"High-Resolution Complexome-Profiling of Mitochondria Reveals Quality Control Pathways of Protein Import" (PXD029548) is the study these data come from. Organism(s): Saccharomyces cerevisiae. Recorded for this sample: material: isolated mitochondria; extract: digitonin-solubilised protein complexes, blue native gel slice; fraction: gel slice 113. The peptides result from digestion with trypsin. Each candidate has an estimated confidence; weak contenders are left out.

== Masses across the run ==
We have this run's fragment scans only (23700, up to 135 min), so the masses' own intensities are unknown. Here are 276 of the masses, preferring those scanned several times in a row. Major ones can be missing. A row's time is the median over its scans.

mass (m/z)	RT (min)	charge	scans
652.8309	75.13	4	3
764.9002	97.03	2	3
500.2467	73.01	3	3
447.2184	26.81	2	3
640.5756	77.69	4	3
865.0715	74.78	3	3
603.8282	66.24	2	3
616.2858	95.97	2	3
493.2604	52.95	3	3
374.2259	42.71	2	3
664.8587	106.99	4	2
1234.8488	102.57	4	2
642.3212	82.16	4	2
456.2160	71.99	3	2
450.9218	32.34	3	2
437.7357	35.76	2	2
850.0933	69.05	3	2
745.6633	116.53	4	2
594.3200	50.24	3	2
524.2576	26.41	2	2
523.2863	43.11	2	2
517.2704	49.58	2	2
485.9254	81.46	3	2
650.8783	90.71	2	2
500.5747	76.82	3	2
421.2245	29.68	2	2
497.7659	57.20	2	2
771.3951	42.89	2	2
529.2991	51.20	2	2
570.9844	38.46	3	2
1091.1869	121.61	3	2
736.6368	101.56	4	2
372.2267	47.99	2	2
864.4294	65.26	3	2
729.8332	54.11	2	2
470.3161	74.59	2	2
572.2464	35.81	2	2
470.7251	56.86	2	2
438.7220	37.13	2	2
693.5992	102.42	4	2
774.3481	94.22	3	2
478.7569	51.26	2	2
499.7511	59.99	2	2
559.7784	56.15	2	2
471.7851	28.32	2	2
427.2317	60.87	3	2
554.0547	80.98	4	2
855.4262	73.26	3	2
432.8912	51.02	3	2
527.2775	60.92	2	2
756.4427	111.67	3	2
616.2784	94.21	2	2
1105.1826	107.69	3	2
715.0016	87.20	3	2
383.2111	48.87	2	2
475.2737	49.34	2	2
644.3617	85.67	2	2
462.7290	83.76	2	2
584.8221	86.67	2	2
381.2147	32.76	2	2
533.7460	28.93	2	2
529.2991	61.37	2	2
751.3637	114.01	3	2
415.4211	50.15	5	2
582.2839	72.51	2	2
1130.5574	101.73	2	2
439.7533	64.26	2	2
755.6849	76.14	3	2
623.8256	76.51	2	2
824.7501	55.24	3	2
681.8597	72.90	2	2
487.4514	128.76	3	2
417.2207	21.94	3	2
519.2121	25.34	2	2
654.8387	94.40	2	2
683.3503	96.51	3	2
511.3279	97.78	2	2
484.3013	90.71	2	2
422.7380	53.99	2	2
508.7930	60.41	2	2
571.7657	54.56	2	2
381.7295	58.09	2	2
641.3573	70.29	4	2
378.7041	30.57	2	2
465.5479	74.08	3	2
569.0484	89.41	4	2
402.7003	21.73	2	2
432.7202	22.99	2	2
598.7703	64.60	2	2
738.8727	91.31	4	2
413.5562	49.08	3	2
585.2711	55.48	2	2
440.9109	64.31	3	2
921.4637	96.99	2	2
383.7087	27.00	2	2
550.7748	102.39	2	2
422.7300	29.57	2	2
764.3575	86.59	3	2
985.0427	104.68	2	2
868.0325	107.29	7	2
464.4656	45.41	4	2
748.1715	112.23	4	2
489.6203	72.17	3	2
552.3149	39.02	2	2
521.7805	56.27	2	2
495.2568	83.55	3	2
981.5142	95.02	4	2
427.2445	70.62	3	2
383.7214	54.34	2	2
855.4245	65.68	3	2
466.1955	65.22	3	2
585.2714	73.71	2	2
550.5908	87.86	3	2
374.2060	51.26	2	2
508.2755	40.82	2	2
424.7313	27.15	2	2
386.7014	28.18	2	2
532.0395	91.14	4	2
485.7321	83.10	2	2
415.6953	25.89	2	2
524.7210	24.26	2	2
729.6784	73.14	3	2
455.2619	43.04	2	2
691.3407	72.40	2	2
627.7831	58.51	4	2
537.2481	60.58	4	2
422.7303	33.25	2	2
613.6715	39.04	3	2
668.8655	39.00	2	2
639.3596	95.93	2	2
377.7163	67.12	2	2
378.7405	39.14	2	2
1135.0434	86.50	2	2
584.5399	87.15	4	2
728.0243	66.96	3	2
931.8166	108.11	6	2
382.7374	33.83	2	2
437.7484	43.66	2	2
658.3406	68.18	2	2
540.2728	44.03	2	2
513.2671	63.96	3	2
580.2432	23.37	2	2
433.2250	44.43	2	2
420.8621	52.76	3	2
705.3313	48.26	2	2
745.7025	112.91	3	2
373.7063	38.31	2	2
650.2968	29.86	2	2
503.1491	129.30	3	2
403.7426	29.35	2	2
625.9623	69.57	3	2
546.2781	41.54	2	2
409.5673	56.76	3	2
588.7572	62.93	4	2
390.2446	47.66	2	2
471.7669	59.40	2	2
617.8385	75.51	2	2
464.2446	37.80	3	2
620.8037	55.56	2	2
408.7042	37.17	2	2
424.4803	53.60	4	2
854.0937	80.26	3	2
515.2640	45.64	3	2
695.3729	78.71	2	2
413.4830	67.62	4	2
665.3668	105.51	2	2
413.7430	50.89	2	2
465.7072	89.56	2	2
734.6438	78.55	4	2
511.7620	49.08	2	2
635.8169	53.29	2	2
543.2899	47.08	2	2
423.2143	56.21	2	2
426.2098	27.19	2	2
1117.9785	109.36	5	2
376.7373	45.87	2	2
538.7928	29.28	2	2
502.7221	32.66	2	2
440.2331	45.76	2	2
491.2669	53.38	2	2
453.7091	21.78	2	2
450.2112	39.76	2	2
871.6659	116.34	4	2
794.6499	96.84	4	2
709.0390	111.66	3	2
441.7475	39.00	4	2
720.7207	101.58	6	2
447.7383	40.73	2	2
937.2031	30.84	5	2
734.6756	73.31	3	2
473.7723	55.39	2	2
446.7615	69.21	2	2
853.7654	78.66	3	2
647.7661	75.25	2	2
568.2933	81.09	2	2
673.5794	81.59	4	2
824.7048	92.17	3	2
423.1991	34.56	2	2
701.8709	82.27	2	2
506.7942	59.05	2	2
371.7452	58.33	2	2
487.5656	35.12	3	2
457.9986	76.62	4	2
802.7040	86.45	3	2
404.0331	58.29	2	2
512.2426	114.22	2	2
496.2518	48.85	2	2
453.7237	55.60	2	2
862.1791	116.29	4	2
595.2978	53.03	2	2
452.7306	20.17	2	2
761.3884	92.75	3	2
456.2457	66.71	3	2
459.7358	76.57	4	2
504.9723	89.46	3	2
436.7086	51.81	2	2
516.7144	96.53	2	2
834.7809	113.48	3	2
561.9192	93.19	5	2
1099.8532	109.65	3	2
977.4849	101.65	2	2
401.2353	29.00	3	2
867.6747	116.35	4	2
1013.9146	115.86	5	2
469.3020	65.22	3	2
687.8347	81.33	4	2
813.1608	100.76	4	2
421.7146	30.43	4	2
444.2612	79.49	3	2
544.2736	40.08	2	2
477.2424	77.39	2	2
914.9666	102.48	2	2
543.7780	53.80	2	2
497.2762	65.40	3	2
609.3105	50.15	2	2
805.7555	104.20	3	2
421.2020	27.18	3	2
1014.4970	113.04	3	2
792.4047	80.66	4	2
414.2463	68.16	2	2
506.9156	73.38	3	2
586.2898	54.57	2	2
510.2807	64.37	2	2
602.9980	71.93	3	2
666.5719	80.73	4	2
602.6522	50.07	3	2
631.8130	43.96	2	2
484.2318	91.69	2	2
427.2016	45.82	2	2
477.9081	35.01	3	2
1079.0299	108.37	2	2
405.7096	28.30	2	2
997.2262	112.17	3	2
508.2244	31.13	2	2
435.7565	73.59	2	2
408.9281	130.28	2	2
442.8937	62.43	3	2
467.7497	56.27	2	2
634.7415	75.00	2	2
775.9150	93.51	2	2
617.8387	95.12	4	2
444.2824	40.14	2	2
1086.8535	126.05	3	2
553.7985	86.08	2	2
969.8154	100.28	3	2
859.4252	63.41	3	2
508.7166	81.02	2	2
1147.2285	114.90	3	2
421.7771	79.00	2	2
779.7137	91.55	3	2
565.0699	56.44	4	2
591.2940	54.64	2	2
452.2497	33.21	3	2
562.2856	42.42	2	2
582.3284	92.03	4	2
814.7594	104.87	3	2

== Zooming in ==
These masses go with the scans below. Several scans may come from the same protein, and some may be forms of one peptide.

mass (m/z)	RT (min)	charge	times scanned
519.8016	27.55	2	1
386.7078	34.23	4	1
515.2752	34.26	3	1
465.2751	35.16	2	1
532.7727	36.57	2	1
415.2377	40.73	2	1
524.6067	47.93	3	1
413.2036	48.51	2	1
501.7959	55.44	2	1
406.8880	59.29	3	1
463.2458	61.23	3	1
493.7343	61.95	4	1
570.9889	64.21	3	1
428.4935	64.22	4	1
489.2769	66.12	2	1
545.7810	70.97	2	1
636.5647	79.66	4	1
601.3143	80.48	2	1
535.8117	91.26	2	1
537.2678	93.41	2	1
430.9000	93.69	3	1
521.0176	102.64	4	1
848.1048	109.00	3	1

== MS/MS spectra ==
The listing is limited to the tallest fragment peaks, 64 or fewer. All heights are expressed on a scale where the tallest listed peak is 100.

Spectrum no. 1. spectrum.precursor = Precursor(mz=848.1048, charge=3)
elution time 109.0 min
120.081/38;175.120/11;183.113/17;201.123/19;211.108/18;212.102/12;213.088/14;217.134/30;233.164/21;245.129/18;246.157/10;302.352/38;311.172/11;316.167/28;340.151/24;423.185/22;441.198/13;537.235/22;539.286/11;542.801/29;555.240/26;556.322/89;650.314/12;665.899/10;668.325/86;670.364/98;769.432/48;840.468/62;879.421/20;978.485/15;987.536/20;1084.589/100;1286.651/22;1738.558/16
What each peak is: [(175.12, "y1"), (246.16, "y2"), (556.32, "y5"), (670.36, "y6"), (769.43, "y7"), (840.47, "y8"), (987.54, "y9"), (1084.59, "y10"), (542.80, "y10 2+"), (1286.65, "y12"), (211.11, "b2"), (340.15, "b3"), (441.20, "b4"), (555.24, "b5"), (668.33, "b6"), (423.19, "b4-H2O"), (537.24, "b5-H2O"), (650.31, "b6-H2O"), (879.42, "b8-H2O"), (978.49, "b9-H2O"), (183.11, "a2"), (201.12, "int. TV"), (212.10, "int. NP"), (213.09, "int. DP"), (217.13, "int. PF-CO"), (245.13, "int. PF"), (311.17, "int. VNP"), (316.17, "int. PFA"), (120.08, "Imm-F")]
Interpretation: [Gln->pyro-Glu]-QVETNLQTVFISDPFAVNPVNAR
Conf.: high, 99%

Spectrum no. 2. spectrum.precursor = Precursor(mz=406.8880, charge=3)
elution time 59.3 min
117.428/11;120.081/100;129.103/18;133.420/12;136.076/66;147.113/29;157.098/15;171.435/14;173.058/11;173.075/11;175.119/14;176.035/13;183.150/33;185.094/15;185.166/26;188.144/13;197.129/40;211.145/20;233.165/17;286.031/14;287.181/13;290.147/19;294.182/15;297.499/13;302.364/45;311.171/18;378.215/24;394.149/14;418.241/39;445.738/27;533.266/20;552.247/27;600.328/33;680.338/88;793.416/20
What each peak is: [(147.11, "y1"), (418.24, "y3"), (533.27, "y4"), (680.34, "y5"), (793.42, "y6"), (445.74, "y7 2+"), (129.10, "y1-H2O"), (311.17, "b3-H2O"), (120.08, "Imm-F")]
Interpretation: QLSPIFDDRK
Conf.: high, 99%

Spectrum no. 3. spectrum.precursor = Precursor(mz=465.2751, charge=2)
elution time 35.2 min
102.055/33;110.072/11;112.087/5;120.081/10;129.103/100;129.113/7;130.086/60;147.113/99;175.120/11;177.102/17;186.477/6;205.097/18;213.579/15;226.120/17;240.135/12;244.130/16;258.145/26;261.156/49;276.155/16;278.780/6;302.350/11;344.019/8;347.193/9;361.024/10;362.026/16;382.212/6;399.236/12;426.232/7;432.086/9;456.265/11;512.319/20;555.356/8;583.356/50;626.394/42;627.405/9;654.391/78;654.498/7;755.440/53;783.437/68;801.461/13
What each peak is: [(147.11, "y1"), (276.16, "y2"), (347.19, "y3"), (399.24, "b3"), (512.32, "b4"), (583.36, "b5"), (654.39, "b6"), (783.44, "b7"), (129.10, "y1-H2O"), (130.09, "y1-NH3"), (258.15, "y2-H2O"), (382.21, "b3-NH3"), (129.11, "a1"), (755.44, "a7"), (456.27, "p-H2O 2+"), (102.06, "Imm-E"), (112.09, "Imm-R-NH3")]
Interpretation: RLEIAAEK
Conf.: high, 99%

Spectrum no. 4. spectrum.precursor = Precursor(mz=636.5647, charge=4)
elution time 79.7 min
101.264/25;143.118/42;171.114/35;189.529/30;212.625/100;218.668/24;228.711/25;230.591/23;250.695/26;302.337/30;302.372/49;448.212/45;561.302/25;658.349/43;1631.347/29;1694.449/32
What each peak is: [(448.21, "y4"), (561.30, "y5"), (658.35, "y6"), (171.11, "b2"), (143.12, "a2")]
Interpretation: VAFTESHLQDIKDSAENPLTGDR
Conf.: low, 60%
Alternative assignments: anything else - low, 40%

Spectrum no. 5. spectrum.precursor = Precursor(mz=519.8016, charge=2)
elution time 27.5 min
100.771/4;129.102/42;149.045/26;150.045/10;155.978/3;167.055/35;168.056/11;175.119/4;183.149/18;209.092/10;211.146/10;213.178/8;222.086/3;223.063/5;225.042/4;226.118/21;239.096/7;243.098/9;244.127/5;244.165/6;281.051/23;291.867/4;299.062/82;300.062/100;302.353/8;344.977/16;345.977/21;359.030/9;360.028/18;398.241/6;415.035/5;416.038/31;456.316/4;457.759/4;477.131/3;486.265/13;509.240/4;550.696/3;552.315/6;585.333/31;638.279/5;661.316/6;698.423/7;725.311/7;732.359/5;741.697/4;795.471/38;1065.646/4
What each peak is: [(244.17, "y2"), (486.27, "y5"), (585.33, "y6"), (698.42, "y7"), (795.47, "y8"), (398.24, "y8 2+"), (244.13, "b2"), (129.10, "y1-H2O"), (226.12, "b2-H2O")]
Interpretation: DKPIVGANPK
Conf.: high, 99%

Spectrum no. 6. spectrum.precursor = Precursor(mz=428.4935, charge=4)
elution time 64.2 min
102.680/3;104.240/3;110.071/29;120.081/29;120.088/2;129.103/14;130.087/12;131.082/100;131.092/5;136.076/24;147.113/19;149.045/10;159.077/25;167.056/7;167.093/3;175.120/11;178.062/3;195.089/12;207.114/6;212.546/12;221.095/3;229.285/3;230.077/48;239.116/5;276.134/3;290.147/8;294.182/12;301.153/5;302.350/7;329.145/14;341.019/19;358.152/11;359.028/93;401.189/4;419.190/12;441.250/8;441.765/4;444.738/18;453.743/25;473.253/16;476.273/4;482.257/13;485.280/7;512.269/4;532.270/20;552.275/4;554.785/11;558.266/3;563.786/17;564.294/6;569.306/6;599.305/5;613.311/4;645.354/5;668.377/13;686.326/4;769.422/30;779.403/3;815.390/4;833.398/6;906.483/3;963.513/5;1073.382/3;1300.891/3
What each peak is: [(175.12, "y1"), (290.15, "y2"), (419.19, "y3"), (532.27, "y4"), (645.35, "y5"), (441.77, "b7 2+"), (485.28, "b8 2+"), (476.27, "b8-H2O 2+")]
Interpretation: KRQELLNSPLIEDR
Conf.: fairly high, 90%
Looks chimeric with: SAYGHTVQFFK (3+), giving y1 147.11, b2 159.08, y2 294.18, y3 441.25, y5 668.38, y7 906.48, y8 963.51

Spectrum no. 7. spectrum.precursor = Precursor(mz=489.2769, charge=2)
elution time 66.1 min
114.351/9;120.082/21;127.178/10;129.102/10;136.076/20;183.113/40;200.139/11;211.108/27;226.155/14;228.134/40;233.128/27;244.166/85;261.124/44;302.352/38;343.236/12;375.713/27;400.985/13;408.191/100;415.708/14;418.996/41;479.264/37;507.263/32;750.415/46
What each peak is: [(244.17, "y2"), (343.24, "y3"), (750.42, "y6"), (375.71, "y6 2+"), (228.13, "b2"), (129.10, "y1-H2O"), (226.16, "y2-H2O"), (211.11, "b2-NH3"), (200.14, "a2"), (233.13, "int. PY-CO"), (261.12, "int. PY"), (408.19, "int. PYF"), (507.26, "int. PYFV"), (120.08, "Imm-F"), (136.08, "Imm-Y")]
Interpretation: INPYFVPK
Conf.: fairly high, 90%

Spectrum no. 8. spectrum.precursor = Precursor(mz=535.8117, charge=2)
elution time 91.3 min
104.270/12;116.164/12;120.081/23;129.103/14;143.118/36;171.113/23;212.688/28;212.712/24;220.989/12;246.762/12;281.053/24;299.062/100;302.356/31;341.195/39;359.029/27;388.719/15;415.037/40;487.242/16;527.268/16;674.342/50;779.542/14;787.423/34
What each peak is: [(341.20, "y3"), (527.27, "y4"), (674.34, "y5"), (787.42, "y6"), (171.11, "b2"), (129.10, "y1-H2O"), (143.12, "a2"), (120.08, "Imm-F")]
Interpretation: GLLIFWHGK
Conf.: high, 99%

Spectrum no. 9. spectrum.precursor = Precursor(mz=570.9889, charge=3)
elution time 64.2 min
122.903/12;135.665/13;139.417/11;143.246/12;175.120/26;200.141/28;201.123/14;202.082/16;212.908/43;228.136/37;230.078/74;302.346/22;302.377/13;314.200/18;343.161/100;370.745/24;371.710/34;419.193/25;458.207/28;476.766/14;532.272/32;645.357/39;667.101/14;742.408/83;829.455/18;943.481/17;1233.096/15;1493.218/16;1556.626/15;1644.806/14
The same neutral mass as scan 6, at another charge and at about the same time. The peaks in common include scan 6's y1, y3, y4 and y5.
What each peak is: [(175.12, "y1"), (419.19, "y3"), (532.27, "y4"), (645.36, "y5"), (742.41, "y6"), (371.71, "y6 2+"), (829.46, "y7"), (943.48, "y8"), (476.77, "b8-NH3 2+")]
Interpretation: KRQELLNSPLIEDR
Conf.: high, 99%

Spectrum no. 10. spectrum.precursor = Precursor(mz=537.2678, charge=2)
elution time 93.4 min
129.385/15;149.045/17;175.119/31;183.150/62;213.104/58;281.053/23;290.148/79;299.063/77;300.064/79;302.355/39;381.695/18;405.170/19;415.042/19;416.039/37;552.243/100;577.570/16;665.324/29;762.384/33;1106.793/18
What each peak is: [(175.12, "y1"), (290.15, "y2"), (405.17, "y3"), (552.24, "y4"), (665.32, "y5"), (762.38, "y6"), (381.70, "y6 2+")]
Interpretation: [Gln->pyro-Glu]-QLSPIFDDR
Conf.: high, 99%

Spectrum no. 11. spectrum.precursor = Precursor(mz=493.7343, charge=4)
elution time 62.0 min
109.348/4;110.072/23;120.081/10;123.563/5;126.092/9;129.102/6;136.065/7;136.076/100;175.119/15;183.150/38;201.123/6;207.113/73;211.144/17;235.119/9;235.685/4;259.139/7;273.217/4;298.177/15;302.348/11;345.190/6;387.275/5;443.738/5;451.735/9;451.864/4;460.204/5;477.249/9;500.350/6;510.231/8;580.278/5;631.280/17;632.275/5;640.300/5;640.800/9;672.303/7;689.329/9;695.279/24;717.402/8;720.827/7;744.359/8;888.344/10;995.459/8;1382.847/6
What each peak is: [(175.12, "y1"), (695.28, "y6"), (672.30, "y11 2+"), (720.83, "y12 2+"), (345.19, "y3-CH4SO"), (631.28, "y6-CH4SO"), (744.36, "y7-CH4SO"), (995.46, "y9-CH4SO"), (640.30, "y11-CH4SO 2+"), (207.11, "a2"), (183.15, "int. PL-CO"), (201.12, "int. LS"), (211.14, "int. PL"), (235.12, "int. PH"), (298.18, "int. PLS"), (110.07, "Imm-H"), (120.08, "Imm-F"), (136.08, "Imm-Y")]
Interpretation: AYPLSPHFNHLGNDM[Oxidation]SR
Conf.: fairly high, 90%

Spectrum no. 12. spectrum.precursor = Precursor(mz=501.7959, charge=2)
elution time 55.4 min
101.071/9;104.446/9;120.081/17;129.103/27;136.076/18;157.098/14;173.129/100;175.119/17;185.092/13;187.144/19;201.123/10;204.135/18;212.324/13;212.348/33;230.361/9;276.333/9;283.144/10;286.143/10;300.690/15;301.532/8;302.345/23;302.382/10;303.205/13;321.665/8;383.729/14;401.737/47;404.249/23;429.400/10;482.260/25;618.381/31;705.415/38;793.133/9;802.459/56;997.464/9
What each peak is: [(204.14, "y2"), (303.21, "y3"), (404.25, "y4"), (618.38, "y6"), (705.42, "y7"), (802.46, "y8"), (401.74, "y8 2+"), (201.12, "b2"), (129.10, "y1-H2O"), (300.69, "y6-H2O 2+"), (173.13, "a2"), (157.10, "int. VG"), (185.09, "int. PS")]
Interpretation: SIPSTITVGK
Conf.: high, 99%

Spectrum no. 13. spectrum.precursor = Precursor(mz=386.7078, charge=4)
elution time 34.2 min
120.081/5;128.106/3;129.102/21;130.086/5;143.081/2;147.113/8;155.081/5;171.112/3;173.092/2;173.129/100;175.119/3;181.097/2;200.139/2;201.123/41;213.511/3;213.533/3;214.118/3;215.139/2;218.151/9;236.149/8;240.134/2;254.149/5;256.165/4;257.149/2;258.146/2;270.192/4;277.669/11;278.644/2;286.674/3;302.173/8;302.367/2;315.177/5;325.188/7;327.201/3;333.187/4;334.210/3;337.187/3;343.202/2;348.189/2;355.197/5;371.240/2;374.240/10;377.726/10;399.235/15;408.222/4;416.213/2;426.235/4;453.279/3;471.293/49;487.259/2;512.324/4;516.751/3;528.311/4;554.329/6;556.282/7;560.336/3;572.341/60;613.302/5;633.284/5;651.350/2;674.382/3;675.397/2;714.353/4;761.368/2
Compared with scan 3, this peptide measures about 614.27 Da heavier. Recurring here: that scan's b3, b4 and y1.
What each peak is: [(147.11, "y1"), (218.15, "y2"), (633.28, "y6"), (516.75, "y10 2+"), (270.19, "b2"), (399.24, "b3"), (512.32, "b4"), (129.10, "y1-H2O"), (130.09, "y1-NH3"), (200.14, "y2-H2O"), (201.12, "y2-NH3"), (371.24, "a3")]
Interpretation: RLEIAAEKGDENAK
Conf.: high, 99%

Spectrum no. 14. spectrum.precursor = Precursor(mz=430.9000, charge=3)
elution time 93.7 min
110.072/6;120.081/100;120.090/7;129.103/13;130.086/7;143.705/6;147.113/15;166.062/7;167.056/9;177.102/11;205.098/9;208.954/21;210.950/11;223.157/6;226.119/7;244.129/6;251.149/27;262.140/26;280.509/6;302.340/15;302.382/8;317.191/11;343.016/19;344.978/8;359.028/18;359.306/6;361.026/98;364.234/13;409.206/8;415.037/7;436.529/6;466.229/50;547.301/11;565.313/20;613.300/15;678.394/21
What each peak is: [(147.11, "y1"), (262.14, "y2"), (409.21, "y3"), (466.23, "y4"), (613.30, "y5"), (251.15, "b2"), (364.23, "b3"), (565.31, "b5"), (678.39, "b6"), (129.10, "y1-H2O"), (130.09, "y1-NH3"), (244.13, "y2-H2O"), (547.30, "b5-H2O"), (223.16, "a2"), (177.10, "int. FG-CO"), (205.10, "int. FG"), (110.07, "Imm-H"), (120.08, "Imm-F")]
Interpretation: IHLSNLFGFDK
Conf.: high, 99%

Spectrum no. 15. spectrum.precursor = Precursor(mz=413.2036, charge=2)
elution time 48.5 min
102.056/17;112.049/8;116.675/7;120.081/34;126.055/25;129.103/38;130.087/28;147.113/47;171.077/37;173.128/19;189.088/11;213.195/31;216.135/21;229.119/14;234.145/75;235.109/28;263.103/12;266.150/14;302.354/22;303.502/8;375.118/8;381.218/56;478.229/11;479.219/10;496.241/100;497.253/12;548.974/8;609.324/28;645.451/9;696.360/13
What each peak is: [(147.11, "y1"), (234.15, "y2"), (381.22, "y3"), (496.24, "y4"), (609.32, "y5"), (696.36, "y6"), (129.10, "y1-H2O"), (130.09, "y1-NH3"), (216.14, "y2-H2O"), (478.23, "y4-H2O"), (102.06, "a1"), (189.09, "a2"), (229.12, "int. LD"), (235.11, "int. FS"), (263.10, "int. DF"), (120.08, "Imm-F")]
Interpretation: ESLDFSK
Conf.: high, 99%

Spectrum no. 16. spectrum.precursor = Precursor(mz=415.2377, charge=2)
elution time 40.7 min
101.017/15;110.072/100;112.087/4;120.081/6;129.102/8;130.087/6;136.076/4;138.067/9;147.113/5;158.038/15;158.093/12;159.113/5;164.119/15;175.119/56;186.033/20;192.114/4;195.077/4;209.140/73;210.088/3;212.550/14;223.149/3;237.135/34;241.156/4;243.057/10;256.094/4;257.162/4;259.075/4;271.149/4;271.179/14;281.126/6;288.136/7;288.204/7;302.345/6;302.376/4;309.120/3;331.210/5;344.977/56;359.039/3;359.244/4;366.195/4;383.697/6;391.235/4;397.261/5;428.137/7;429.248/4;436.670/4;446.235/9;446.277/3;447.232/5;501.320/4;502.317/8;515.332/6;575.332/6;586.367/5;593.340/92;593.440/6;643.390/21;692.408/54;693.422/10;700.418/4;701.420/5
What each peak is: [(175.12, "y1"), (288.20, "y2"), (359.24, "y3"), (446.28, "y4"), (593.34, "y5"), (692.41, "y6"), (237.14, "b2"), (158.09, "y1-NH3"), (271.18, "y2-NH3"), (429.25, "y4-NH3"), (575.33, "y5-H2O"), (366.20, "b3-H2O"), (209.14, "a2"), (110.07, "Imm-H"), (112.09, "Imm-R-NH3"), (120.08, "Imm-F")]
Interpretation: HVFSAIR
Conf.: high, 99%

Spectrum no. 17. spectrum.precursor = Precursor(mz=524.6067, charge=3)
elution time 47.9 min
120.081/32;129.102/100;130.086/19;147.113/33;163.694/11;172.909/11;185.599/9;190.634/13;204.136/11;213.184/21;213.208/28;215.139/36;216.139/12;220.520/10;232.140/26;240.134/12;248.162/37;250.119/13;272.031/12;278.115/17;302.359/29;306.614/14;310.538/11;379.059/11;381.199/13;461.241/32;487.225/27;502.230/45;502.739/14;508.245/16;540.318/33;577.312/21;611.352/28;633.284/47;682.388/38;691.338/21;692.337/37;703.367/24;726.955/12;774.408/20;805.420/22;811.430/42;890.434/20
Compared with scan 13, the neutral mass is about 28.00 Da heavier. Shared peaks include that scan's y1 and y6. Shifted by that mass: scan 13's b4 to 540.32.
What each peak is: [(147.11, "y1"), (461.24, "y4"), (633.28, "y6"), (381.20, "y7 2+"), (890.43, "y8"), (540.32, "b4"), (611.35, "b5"), (682.39, "b6"), (811.43, "b7"), (129.10, "y1-H2O"), (130.09, "y1-NH3"), (508.25, "y10-NH3 2+")]
Interpretation: [Formyl]-RLEIAAEKGDENAK
Conf.: medium, 65%
Alternative assignments: anything else - very low, 35%

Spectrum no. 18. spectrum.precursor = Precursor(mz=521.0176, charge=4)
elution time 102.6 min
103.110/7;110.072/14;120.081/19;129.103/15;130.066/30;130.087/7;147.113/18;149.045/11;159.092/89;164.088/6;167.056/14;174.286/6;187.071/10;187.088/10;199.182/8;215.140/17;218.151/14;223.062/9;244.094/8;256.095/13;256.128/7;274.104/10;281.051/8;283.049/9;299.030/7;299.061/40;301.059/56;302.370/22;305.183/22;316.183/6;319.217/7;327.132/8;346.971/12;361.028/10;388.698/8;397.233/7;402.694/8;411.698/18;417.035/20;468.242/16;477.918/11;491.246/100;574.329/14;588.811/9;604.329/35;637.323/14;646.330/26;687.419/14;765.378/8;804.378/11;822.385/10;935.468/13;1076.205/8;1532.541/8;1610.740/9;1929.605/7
What each peak is: [(147.11, "y1"), (218.15, "y2"), (305.18, "y3"), (491.25, "y5"), (604.33, "y6"), (822.39, "b7"), (411.70, "b7 2+"), (935.47, "b8"), (468.24, "b8 2+"), (588.81, "b10 2+"), (646.33, "b11 2+"), (129.10, "y1-H2O"), (130.09, "y1-NH3"), (804.38, "b7-H2O"), (402.69, "b7-H2O 2+"), (637.32, "b11-H2O 2+"), (215.14, "a2"), (187.07, "int. GE"), (244.09, "int. QD"), (256.10, "int. GES-H2O"), (274.10, "int. GES"), (110.07, "Imm-H"), (120.08, "Imm-F"), (159.09, "Imm-W")]
Interpretation: ELFHSAHLIQDWLGESAK
Conf.: high, 99%

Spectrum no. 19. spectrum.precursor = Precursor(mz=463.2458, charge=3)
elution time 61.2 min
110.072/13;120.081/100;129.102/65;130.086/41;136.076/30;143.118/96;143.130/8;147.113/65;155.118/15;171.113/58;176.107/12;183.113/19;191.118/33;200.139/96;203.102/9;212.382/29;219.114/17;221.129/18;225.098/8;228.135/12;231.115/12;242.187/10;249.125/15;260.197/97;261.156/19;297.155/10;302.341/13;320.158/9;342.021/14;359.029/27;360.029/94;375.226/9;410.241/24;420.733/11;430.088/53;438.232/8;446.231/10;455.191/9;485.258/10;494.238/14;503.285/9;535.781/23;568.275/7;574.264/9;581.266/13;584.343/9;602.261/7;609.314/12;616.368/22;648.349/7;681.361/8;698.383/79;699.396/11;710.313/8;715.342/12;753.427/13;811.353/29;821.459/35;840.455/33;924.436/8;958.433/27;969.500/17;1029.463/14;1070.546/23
What each peak is: [(147.11, "y1"), (260.20, "y2"), (375.23, "y3"), (503.29, "y4"), (616.37, "y5"), (753.43, "y6"), (840.46, "y7"), (420.73, "y7 2+"), (969.50, "y8"), (485.26, "y8 2+"), (1070.55, "y9"), (535.78, "y9 2+"), (609.31, "y10 2+"), (171.11, "b2"), (129.10, "y1-H2O"), (130.09, "y1-NH3"), (242.19, "y2-H2O"), (143.12, "a2"), (455.19, "int. TESH"), (494.24, "int. HLQD"), (110.07, "Imm-H"), (120.08, "Imm-F")]
Interpretation: VAFTESHLQDIK
Conf.: high, 99%

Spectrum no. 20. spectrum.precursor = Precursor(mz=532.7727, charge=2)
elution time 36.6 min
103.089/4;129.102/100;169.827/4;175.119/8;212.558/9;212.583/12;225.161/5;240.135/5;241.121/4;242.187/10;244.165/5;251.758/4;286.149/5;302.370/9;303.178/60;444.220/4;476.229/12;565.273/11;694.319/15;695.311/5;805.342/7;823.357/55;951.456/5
What each peak is: [(175.12, "y1"), (303.18, "y2"), (565.27, "y4"), (694.32, "y5"), (823.36, "y6"), (951.46, "y7"), (476.23, "y7 2+"), (242.19, "b2"), (286.15, "y2-NH3"), (805.34, "y6-H2O"), (225.16, "b2-NH3")]
Interpretation: LKEEFDQR
Conf.: high, 99%

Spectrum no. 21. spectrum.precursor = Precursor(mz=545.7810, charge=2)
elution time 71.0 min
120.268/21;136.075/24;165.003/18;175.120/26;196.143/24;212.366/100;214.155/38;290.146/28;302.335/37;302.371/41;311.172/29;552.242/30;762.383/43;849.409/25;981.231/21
Compared with scan 10, this peptide measures about 17.03 Da heavier. The peaks in common include scan 10's y1, y2, y4 and y6.
What each peak is: [(175.12, "y1"), (290.15, "y2"), (552.24, "y4"), (762.38, "y6"), (849.41, "y7"), (311.17, "b3-H2O"), (214.16, "a2")]
Interpretation: QLSPIFDDR
Conf.: high, 99%

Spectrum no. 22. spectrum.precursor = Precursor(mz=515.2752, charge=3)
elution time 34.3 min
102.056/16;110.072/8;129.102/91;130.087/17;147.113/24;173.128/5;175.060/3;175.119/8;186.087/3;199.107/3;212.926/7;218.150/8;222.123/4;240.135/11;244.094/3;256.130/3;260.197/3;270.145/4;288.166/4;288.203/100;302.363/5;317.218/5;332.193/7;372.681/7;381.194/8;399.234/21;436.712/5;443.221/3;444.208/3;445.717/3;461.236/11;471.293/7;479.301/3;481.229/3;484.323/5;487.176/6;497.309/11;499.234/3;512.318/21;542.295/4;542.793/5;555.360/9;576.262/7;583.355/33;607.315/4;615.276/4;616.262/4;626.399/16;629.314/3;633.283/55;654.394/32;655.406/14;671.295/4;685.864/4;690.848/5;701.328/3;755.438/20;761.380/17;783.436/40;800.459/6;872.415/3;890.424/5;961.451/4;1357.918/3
Same neutral mass as scan 13, in a different charge state and at about the same time. Shared peaks include scan 13's b3, b4, y1, y2 and y6.
What each peak is: [(147.11, "y1"), (218.15, "y2"), (332.19, "y3"), (461.24, "y4"), (576.26, "y5"), (633.28, "y6"), (761.38, "y7"), (381.19, "y7 2+"), (890.42, "y8"), (445.72, "y8 2+"), (961.45, "y9"), (481.23, "y9 2+"), (399.23, "b3"), (512.32, "b4"), (583.36, "b5"), (654.39, "b6"), (783.44, "b7"), (542.30, "b10 2+"), (129.10, "y1-H2O"), (130.09, "y1-NH3"), (443.22, "y4-H2O"), (444.21, "y4-NH3"), (615.28, "y6-H2O"), (616.26, "y6-NH3"), (372.68, "y7-NH3 2+"), (872.42, "y8-H2O"), (436.71, "y8-H2O 2+"), (690.85, "b13-NH3 2+"), (484.32, "a4"), (555.36, "a5"), (626.40, "a6"), (755.44, "a7"), (186.09, "int. NA"), (244.09, "int. EN"), (102.06, "Imm-E"), (542.79, "b10 2+ isotope")]
Interpretation: RLEIAAEKGDENAK
Conf.: high, 99%

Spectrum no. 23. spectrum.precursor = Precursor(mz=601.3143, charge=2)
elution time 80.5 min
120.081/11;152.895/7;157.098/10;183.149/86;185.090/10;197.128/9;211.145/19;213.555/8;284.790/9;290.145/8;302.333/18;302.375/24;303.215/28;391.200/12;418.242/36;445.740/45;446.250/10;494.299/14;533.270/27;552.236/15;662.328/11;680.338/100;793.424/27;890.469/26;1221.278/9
Relative to scan 2, the neutral mass is about 17.03 Da lighter. The peaks in common include scan 2's y3, y4, y5, y6 and y7 2+.
What each peak is: [(303.22, "y2"), (418.24, "y3"), (533.27, "y4"), (680.34, "y5"), (793.42, "y6"), (890.47, "y7"), (445.74, "y7 2+"), (662.33, "y5-H2O"), (391.20, "b4-H2O"), (197.13, "a2"), (157.10, "int. SP-CO"), (183.15, "int. PI-CO"), (185.09, "int. SP"), (211.15, "int. PI"), (120.08, "Imm-F")]
Interpretation: [Gln->pyro-Glu]-QLSPIFDDRK
Conf.: high, 99%

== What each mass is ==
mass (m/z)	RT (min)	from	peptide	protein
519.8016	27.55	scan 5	DKPIVGANPK	CEM1
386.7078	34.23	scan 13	RLEIAAEKGDENAK	RPO41
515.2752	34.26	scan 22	RLEIAAEKGDENAK	RPO41
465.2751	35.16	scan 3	RLEIAAEK	RPO41
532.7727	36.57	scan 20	LKEEFDQR	RPO41
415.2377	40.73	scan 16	HVFSAIR	RPO41
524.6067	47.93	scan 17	[Formyl]-RLEIAAEKGDENAK (uncertain)	RPO41, if the peptide is right
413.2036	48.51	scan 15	ESLDFSK	RPO41
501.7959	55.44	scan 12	SIPSTITVGK	CEM1
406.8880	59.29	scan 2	QLSPIFDDRK	RPO41
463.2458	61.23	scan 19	VAFTESHLQDIK	RPO41
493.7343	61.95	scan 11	AYPLSPHFNHLGNDM[Oxidation]SR	RPO41
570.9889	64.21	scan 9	KRQELLNSPLIEDR	RPO41
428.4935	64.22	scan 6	KRQELLNSPLIEDR	RPO41
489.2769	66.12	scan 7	INPYFVPK	CEM1
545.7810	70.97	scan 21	QLSPIFDDR	RPO41
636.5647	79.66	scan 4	VAFTESHLQDIKDSAENPLTGDR (uncertain)	RPO41, if the peptide is right
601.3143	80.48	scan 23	[Gln->pyro-Glu]-QLSPIFDDRK	RPO41
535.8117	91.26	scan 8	GLLIFWHGK	RPO41
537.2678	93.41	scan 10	[Gln->pyro-Glu]-QLSPIFDDR	RPO41
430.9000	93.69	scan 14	IHLSNLFGFDK	RPO41
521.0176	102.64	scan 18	ELFHSAHLIQDWLGESAK	RPO41
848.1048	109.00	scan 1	[Gln->pyro-Glu]-QVETNLQTVFISDPFAVNPVNAR	RPO41

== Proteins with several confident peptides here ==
- Scans 1, 2, 3, 6, 8, 9, 10, 11, 13, 14, 15, 16, 18, 19, 20, 21, 22 and 23: 14 peptides of DNA-directed RNA polymerase, mitochondrial (RPO41, P13433). These scans cover residues 830-855, 867-877, 884-895, 989-1002, 1036-1052, 1057-1081, 1129-1151, 1221-1228 and 1274-1287 of its 1351 residues. Scans 4 and 17 may belong here too.
- Scans 5, 7 and 12: 3 peptides of 3-oxoacyl-[acyl-carrier-protein] synthase homolog (CEM1, P39525). These scans cover residues 53-62, 153-160 and 409-418 of its 442 residues.